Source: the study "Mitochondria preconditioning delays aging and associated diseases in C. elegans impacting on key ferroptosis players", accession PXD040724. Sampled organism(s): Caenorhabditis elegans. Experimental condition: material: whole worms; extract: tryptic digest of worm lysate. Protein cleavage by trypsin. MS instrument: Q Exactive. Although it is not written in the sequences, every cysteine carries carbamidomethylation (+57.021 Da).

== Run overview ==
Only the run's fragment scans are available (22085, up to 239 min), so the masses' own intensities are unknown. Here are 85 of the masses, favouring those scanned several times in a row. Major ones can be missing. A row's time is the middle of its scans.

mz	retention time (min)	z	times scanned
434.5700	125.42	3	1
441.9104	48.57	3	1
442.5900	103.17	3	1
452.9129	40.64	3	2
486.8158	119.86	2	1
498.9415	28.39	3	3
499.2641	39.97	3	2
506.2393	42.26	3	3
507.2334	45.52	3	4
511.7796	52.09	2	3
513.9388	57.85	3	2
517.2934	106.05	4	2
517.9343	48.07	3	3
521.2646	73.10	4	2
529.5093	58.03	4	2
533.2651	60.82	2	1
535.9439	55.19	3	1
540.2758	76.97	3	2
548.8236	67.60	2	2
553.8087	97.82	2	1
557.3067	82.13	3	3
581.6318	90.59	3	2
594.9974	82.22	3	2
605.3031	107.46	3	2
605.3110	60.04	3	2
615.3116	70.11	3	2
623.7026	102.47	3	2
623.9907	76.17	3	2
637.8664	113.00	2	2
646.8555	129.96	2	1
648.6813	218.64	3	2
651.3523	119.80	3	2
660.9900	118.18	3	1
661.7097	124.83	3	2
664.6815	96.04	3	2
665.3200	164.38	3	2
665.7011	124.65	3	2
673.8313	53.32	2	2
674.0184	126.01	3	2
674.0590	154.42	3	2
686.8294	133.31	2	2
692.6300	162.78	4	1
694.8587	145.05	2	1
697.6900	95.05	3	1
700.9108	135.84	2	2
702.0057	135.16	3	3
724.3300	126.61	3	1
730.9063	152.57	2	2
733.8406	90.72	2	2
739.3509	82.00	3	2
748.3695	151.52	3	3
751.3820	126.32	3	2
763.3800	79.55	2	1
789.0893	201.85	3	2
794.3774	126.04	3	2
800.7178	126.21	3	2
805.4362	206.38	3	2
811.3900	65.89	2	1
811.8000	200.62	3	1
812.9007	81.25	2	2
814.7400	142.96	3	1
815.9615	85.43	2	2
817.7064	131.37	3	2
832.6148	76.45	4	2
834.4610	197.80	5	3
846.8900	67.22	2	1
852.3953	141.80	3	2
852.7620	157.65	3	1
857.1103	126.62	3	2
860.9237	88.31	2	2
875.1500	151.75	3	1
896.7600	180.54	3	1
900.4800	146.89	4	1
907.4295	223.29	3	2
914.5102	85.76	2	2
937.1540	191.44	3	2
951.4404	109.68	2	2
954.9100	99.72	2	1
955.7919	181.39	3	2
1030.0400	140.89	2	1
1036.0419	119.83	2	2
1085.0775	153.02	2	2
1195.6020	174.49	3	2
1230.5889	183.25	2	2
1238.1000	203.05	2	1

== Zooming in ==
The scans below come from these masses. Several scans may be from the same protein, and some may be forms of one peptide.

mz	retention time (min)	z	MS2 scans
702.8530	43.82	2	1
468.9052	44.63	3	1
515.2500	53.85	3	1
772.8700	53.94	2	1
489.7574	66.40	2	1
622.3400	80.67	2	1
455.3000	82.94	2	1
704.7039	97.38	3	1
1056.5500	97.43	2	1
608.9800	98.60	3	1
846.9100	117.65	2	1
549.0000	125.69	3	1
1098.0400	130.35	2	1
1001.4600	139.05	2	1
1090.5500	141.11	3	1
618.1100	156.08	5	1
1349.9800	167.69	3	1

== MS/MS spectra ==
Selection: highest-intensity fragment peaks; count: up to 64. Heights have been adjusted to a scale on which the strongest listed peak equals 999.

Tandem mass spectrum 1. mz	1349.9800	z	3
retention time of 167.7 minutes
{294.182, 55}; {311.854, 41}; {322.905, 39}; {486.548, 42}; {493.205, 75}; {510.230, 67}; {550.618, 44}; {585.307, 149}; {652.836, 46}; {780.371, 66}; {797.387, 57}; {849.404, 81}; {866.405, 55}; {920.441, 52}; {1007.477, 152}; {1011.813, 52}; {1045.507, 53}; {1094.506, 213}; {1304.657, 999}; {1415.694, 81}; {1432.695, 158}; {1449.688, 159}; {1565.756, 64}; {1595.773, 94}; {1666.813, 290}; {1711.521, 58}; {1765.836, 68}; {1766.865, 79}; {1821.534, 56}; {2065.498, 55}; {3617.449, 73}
Top hit: GAANNVGGGVFTYGAIDTTNCGALVAYQPLSSATYYQFK picked at isotope +1
How sure: 0.75
Other possibilities: GAANNVGGGVFTYGAIDTTN[+0.9840]CGALVAYQPLSSATYYQFK (confidence 0.15)
The 1 Da shift has two readings: isotope or deamidation.
Source protein: Aspartic protease 6 (asp-6, O01530)
Assignments, assuming the first: y11 at 1304.66, y14 at 1666.81, y9 at 1094.51, b16 at 1449.69, y12 at 1432.70, y8 at 1007.48, y4 at 585.31, y13 at 1595.77, y12-NH3 at 1415.69, y6 at 849.40, b19 at 1766.87, b6-NH3 at 510.23, b10-NH3 at 780.37, b10 at 797.39, y2 at 294.18, b12 at 1045.51, y7 at 920.44, y11++ at 652.84

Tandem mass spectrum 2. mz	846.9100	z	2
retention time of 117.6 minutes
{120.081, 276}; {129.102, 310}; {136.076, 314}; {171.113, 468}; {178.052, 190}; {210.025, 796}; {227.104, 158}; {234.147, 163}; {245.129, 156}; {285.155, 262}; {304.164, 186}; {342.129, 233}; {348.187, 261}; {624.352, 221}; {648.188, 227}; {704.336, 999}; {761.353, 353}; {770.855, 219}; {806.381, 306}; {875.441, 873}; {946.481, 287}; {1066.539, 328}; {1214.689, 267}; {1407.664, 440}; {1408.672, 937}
Top hit: not identified

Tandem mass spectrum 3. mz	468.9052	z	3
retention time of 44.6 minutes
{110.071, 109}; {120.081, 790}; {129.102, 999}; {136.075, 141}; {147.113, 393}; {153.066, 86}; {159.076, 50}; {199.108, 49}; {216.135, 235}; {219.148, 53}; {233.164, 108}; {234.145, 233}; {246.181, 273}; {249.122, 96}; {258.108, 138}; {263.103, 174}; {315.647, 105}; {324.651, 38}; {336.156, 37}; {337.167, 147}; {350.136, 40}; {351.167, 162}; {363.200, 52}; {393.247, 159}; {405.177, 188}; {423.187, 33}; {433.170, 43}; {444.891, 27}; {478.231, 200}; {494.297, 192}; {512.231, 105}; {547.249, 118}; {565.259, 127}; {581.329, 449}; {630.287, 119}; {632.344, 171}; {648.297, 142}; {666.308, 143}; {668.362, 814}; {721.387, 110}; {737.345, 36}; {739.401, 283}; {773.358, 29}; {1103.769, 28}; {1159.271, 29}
Top hit: SKFDSTASSTFVK
How sure: 0.99
Other possibilities: none found
Source protein: Aspartic protease 6 (asp-6, O01530)
Assignments: y1-H2O at 129.10, y6 at 668.36, F immonium at 120.08, y5 at 581.33, y1 at 147.11, y7 at 739.40, y2 at 246.18, b2 at 216.14, b4 at 478.23, y4 at 494.30, int FD at 263.10, y3 at 393.25, b6 at 666.31, b6-H2O at 648.30, b5 at 565.26, b5-H2O at 547.25, y7-H2O at 721.39, int TF at 249.12, b3 at 363.20, int AS at 159.08, b2-NH3 at 199.11, int FDS at 350.14, b6-H2O++ at 324.65, int STF at 336.16, b7 at 737.35, int SSTF at 423.19

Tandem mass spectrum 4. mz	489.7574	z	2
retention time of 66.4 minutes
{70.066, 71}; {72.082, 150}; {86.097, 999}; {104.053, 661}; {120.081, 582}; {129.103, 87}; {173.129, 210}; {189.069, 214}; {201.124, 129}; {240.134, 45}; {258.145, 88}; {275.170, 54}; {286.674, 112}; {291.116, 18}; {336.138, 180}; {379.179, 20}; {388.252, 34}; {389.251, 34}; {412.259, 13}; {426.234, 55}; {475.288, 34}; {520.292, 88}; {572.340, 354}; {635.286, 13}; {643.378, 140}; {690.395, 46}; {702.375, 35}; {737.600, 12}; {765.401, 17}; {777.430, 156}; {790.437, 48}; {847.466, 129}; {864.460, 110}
Top hit: MGFAPSLQK
How sure: 0.99
Other possibilities: none found
Source protein: Aspartic protease 6 (asp-6, O01530)
Assignments: L/I immonium at 86.10, M immonium at 104.05, F immonium at 120.08, y5 at 572.34, b2 at 189.07, b3 at 336.14, y6 at 643.38, y8 at 847.47, y5++ at 286.67, y2-NH3 at 258.15, y1-H2O at 129.10, P immonium at 70.07, int PSLQ at 426.23, y2 at 275.17, y4 at 475.29, y3 at 388.25
Likely co-fragmented peptide: ISSGLMLTR (2+, m/z 489.28): b2 at 201.12, y3 at 389.25, y4 at 520.29, y6 at 690.40, y7 at 777.43, y8 at 864.46

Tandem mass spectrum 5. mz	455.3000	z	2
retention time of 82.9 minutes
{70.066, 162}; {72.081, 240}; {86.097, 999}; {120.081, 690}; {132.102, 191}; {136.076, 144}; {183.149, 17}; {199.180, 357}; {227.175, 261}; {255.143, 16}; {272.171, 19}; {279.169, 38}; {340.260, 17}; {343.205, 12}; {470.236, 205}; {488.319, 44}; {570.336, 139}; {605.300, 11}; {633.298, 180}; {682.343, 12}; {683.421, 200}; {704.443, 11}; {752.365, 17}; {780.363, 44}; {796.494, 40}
Top hit: ILLLNAPR
How sure: 0.99
Other possibilities: none found
Source protein: Glutathione synthetase (gss-1, Q21549)
Assignments: L/I immonium at 86.10, a2 at 199.18, b2 at 227.18, y6 at 683.42, P immonium at 70.07, y5 at 570.34, y7 at 796.49, y2 at 272.17, b3 at 340.26, y2-NH3 at 255.14, y3 at 343.21

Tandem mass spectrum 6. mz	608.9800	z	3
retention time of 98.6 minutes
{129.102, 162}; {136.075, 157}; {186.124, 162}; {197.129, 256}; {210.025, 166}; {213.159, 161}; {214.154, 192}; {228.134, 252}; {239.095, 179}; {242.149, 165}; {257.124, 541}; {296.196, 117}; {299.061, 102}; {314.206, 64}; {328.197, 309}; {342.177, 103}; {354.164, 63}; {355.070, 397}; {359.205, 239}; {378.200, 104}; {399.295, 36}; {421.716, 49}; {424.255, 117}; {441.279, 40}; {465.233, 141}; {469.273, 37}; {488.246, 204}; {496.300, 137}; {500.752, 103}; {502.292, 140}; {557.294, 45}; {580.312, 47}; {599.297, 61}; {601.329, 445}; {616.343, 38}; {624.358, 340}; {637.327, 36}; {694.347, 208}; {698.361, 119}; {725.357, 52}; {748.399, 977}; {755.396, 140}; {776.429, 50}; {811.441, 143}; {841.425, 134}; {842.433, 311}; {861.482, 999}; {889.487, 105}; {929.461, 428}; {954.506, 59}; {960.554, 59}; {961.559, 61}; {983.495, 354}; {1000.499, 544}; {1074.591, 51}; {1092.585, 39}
Top hit: QIEINNIASSMGAHALR
How sure: 0.90
Other possibilities: none found
Source protein: Glutathione synthetase (gss-1, Q21549)
Assignments: y10 at 1000.50, y9 at 929.46, y6 at 624.36, y8 at 842.43, b6-H2O at 694.35, a2 at 214.15, b2 at 242.15, y9++ at 465.23, y7 at 755.40, y4 at 496.30, y7++ at 378.20, int INN at 342.18, y10++ at 500.75, b3-NH3 at 354.16, y8++ at 421.72, b5-H2O at 580.31, y11++ at 557.29

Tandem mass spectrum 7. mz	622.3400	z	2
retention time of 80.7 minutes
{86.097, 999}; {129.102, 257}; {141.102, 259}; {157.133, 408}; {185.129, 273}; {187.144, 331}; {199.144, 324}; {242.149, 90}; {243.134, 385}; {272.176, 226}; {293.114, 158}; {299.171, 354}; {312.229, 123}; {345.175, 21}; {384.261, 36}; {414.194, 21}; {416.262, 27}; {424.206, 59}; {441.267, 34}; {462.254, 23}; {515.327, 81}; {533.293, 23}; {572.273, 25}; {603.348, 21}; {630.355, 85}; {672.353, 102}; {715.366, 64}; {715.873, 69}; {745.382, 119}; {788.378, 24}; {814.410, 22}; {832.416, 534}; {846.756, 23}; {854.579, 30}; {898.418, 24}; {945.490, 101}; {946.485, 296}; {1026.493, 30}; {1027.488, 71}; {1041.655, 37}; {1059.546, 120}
Top hit: ALNISDDVIQR
How sure: 0.90
Other possibilities: none found
Source protein: Glutathione synthetase (gss-1, Q21549)
Assignments: L/I immonium at 86.10, y7 at 832.42, a2 at 157.13, b3 at 299.17, b2 at 185.13, y9 at 1059.55, y6 at 745.38, y8 at 945.49, int IQ at 242.15, y5 at 630.36, y4 at 515.33, y3 at 416.26, y7-H2O at 814.41

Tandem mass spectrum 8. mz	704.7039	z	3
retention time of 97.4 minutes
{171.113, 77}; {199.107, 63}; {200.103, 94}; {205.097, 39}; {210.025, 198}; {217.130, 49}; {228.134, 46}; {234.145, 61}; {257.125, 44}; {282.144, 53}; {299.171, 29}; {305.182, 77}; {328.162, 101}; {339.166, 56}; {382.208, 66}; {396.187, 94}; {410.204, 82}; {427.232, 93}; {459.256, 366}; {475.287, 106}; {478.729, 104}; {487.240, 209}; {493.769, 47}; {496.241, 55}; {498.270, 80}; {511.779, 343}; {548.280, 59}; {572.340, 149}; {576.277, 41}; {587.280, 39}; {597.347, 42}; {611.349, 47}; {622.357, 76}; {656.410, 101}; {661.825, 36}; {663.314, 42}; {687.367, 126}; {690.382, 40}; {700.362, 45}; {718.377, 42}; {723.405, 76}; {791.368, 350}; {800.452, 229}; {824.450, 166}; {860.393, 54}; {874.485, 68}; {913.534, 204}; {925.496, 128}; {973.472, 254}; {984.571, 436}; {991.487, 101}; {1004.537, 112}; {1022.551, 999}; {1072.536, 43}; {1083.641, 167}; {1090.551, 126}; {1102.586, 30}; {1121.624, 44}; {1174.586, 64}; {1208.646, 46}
Top hit: FGAKGDSQLSVPTTTFGIASK
How sure: 0.99
Other possibilities: none found
Source protein: Aspartic protease 6 (asp-6, O01530)
Assignments: y10 at 1022.55, b8 at 791.37, y10++ at 511.78, b10-H2O at 973.47, b10-H2O++ at 487.24, y8 at 824.45, y9 at 925.50, b11 at 1090.55, y10-H2O at 1004.54, y5 at 475.29, b10 at 991.49, b8++ at 396.19, y3 at 305.18, int GI at 171.11, y6 at 622.36, y7 at 723.41, int PT at 199.11, y2 at 234.15, a6 at 548.28, b10++ at 496.24, y12 at 1208.65, y11 at 1121.62, b11-H2O at 1072.54, b7 at 663.31, b6 at 576.28, b2 at 205.10

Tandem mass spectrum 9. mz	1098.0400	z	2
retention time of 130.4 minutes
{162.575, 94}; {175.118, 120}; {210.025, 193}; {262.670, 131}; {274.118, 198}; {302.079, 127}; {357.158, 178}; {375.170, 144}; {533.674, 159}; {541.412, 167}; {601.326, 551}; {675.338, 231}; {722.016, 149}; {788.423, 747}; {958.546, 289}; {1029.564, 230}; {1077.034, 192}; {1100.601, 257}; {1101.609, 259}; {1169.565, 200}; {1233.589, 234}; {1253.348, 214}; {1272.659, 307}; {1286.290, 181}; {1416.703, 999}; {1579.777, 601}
Top hit: SWTIQYGSGDAAGILGQDTVR
How sure: 0.99
Other possibilities: none found
Source protein: Aspartic protease 6 (asp-6, O01530)
Assignments: y15 at 1416.70, y7 at 788.42, y16 at 1579.78, y13 at 1272.66, y11 isotope at 1101.61, y11 at 1100.60, y6 at 675.34, y10 at 1029.56, b2 at 274.12, b3-H2O at 357.16, b3 at 375.17, y1 at 175.12

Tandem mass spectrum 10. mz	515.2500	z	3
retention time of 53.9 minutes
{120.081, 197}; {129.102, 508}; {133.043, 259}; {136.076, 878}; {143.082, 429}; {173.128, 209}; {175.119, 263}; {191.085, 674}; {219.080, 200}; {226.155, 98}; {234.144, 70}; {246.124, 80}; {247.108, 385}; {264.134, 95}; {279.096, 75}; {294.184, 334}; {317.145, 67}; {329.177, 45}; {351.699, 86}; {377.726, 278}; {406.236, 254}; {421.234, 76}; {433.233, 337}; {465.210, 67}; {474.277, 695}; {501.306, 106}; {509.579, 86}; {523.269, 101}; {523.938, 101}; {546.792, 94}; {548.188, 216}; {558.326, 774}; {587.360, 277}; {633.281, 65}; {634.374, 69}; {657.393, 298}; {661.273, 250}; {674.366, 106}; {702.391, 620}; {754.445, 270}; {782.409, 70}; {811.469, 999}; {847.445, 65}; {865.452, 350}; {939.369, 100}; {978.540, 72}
Top hit: QYCNIYDIGNKR
How sure: 0.99
Other possibilities: none found
Source protein: Aspartic protease 6 (asp-6, O01530)
Assignments: Y immonium at 136.08, y4 at 474.28, y6 at 702.39, y7 at 865.45, y7++ at 433.23, y5++ at 294.18, y5 at 587.36, y1 at 175.12, C(cam) immonium at 133.04, b5-H2O at 661.27, b4-H2O at 548.19, b7-H2O at 939.37, a2 at 264.13, y9++ at 546.79, y6++ at 351.70, prec-NH3+++ at 509.58, int YD at 279.10, y8 at 978.54, y7-H2O at 847.45

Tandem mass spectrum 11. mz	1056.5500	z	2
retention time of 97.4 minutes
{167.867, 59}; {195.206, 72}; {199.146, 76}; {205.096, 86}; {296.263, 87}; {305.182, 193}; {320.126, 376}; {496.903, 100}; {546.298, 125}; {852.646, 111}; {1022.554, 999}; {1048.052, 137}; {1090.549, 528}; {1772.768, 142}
Same neutral mass as scan 8, at another charge and at about the same time. Recurring here: that scan's b2, b11, y3 and y10.
Top hit: FGAKGDSQLSVPTTTFGIASK
How sure: 0.60
Other possibilities: anything else (confidence 0.40)
Source protein: Aspartic protease 6 (asp-6, O01530), if the peptide is right
Assignments: y10 at 1022.55, b11 at 1090.55, y3 at 305.18, prec-NH3++ at 1048.05, b2 at 205.10

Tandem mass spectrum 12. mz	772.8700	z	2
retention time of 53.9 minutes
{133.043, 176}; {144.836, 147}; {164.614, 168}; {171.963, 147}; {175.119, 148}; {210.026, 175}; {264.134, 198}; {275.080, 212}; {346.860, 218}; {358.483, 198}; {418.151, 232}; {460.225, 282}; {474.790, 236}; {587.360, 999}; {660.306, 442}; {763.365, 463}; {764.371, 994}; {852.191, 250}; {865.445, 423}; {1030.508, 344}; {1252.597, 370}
Top hit: QYCNIYDIGNKR picked at isotope +1
How sure: 0.85
Other possibilities: anything else (confidence 0.15)
Source protein: Aspartic protease 6 (asp-6, O01530)
Assignments: y5 at 587.36, prec-H2O++ at 763.37, y7 at 865.45, y10 at 1252.60, a2 at 264.13, C(cam) immonium at 133.04, y1 at 175.12

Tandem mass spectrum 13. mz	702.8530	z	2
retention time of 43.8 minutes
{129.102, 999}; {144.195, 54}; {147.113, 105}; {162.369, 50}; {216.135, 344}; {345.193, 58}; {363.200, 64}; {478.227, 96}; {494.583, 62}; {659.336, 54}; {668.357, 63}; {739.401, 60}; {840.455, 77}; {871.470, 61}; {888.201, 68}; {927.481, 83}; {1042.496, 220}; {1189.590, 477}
The same neutral mass as scan 3, in a different charge state. Recurring here: that scan's b2, b3, b4, y1, y6 and y7.
Top hit: SKFDSTASSTFVK
How sure: 0.99
Other possibilities: none found
Source protein: Aspartic protease 6 (asp-6, O01530)
Assignments: y1-H2O at 129.10, y11 at 1189.59, b2 at 216.14, y10 at 1042.50, y1 at 147.11, b4 at 478.23, y9 at 927.48, y8 at 840.46, b3 at 363.20, y6 at 668.36, y7 at 739.40, b3-H2O at 345.19, y12++ at 659.34

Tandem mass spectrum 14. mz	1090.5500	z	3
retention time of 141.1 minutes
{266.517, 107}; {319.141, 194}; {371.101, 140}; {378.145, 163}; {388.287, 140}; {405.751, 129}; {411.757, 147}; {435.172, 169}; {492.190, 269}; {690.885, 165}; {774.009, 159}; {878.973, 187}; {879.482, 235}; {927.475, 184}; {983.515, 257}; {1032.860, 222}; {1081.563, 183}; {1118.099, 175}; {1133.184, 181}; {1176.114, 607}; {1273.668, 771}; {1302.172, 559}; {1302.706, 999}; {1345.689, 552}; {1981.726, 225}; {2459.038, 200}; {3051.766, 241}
Top hit: no confident match

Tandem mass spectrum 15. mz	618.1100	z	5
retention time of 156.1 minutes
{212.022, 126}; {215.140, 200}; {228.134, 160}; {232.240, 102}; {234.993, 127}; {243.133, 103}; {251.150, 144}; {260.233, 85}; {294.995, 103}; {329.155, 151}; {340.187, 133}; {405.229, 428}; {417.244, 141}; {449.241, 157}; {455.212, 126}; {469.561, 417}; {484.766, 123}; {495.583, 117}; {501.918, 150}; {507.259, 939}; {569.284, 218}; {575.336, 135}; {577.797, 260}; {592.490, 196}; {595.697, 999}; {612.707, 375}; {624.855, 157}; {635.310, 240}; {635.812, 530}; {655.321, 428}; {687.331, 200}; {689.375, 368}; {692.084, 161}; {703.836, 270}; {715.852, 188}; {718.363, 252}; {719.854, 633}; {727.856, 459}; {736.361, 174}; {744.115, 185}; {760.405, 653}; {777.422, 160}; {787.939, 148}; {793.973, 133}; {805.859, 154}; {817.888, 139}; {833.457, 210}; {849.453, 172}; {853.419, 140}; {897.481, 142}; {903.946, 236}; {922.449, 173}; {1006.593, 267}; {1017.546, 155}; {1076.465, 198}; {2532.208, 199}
Top hit: LPLEDDKLNELTADLHDWAHANGLVMR
How sure: 0.98
Other possibilities: none found
Source protein: Glutathione synthetase (gss-1, Q21549)
Assignments: y13+++ at 507.26, y7 at 760.41, y3 at 405.23, y12+++ at 469.56, y6 at 689.38, y12++ at 703.84, y10++ at 577.80, b13-NH3++ at 718.36, y11++ at 635.31, y16++ at 903.95, y15+++ at 569.28, y8++ at 449.24, y4-NH3++ at 251.15, y8 at 897.48, y15++ at 853.42, y14++ at 817.89, y5 at 575.34, int PLE at 340.19, int PLED at 455.21, y9++ at 484.77

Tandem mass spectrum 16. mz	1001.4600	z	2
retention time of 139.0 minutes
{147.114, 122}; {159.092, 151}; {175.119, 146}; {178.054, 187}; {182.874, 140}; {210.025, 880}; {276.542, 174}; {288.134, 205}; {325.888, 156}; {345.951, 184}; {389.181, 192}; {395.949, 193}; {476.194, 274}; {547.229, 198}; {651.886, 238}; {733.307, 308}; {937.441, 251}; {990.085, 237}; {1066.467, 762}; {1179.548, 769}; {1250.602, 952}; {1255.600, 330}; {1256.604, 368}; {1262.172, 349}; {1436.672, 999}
Top hit: ASFAGMWALENTDEVTMK picked at isotope +1
How sure: 0.90
Other possibilities: none found
Source protein: Glutathione synthetase (gss-1, Q21549)
Assignments: y12 at 1436.67, y11 at 1250.60, y10 at 1179.55, y9 at 1066.47, b7-H2O at 733.31, y8 at 937.44, b3-H2O at 288.13, b6-H2O at 547.23, W immonium at 159.09, y1 at 147.11

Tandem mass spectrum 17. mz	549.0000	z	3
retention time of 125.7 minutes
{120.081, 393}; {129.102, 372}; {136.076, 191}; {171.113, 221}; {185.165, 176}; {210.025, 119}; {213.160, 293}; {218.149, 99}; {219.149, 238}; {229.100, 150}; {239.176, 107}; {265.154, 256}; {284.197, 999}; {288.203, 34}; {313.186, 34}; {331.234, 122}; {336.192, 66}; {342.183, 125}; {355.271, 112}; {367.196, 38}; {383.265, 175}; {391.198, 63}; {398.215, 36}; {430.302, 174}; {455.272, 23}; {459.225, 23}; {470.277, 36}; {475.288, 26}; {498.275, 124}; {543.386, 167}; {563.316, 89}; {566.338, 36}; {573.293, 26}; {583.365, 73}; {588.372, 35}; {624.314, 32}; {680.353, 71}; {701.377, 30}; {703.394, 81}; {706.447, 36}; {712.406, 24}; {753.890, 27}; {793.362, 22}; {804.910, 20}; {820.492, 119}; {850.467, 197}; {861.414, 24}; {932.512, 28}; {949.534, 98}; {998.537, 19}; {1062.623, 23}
Top hit: LKPMIIENYLVLAK
How sure: 0.99
Other possibilities: none found
Source protein: Glutathione synthetase (gss-1, Q21549)
Assignments: y1-H2O at 129.10, Y immonium at 136.08, y4 at 430.30, y5 at 543.39, y3 at 331.23, y7 at 820.49, y2 at 218.15, y8 at 949.53, b5 at 583.37, y6 at 706.45, b5-NH3 at 566.34, b4 at 470.28, y8-NH3 at 932.51, y9 at 1062.62
Likely co-fragmented peptide: VFFDITIGGK (2+, m/z 548.81): y5 at 475.29, y6 at 588.37, y7 at 703.39, y8 at 850.47

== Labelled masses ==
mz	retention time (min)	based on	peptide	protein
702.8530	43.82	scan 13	SKFDSTASSTFVK	asp-6
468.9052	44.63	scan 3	SKFDSTASSTFVK	asp-6
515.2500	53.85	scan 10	QYCNIYDIGNKR	asp-6
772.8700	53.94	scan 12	QYCNIYDIGNKR picked at isotope +1	asp-6
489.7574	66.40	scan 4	MGFAPSLQK	asp-6
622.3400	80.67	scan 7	ALNISDDVIQR	gss-1
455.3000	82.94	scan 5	ILLLNAPR	gss-1
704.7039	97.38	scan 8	FGAKGDSQLSVPTTTFGIASK	asp-6
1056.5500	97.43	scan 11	FGAKGDSQLSVPTTTFGIASK (uncertain)	asp-6, if the peptide is right
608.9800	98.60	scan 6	QIEINNIASSMGAHALR	gss-1
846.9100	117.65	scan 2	not assigned	-
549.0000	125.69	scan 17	LKPMIIENYLVLAK	gss-1
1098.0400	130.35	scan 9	SWTIQYGSGDAAGILGQDTVR	asp-6
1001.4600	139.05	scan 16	ASFAGMWALENTDEVTMK picked at isotope +1	gss-1
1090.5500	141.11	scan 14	not assigned	-
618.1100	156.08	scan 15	LPLEDDKLNELTADLHDWAHANGLVMR	gss-1
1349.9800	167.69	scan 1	GAANNVGGGVFTYGAIDTTNCGALVAYQPLSSATYYQFK picked at isotope +1 (uncertain)	asp-6

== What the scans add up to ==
- Scans 1, 3, 4, 8, 9, 10, 12 and 13: 6 peptides of Aspartic protease 6 (asp-6, O01530). These scans cover residues 110-122, 126-167, 219-257 and 369-389 of its 389 residues. Scan 11 may belong here too.
- Scans 5, 6, 7, 15, 16 and 17: 6 peptides of Glutathione synthetase (gss-1, Q21549). These scans cover residues 8-42, 151-167, 178-188, 347-364 and 415-428 of its 490 residues.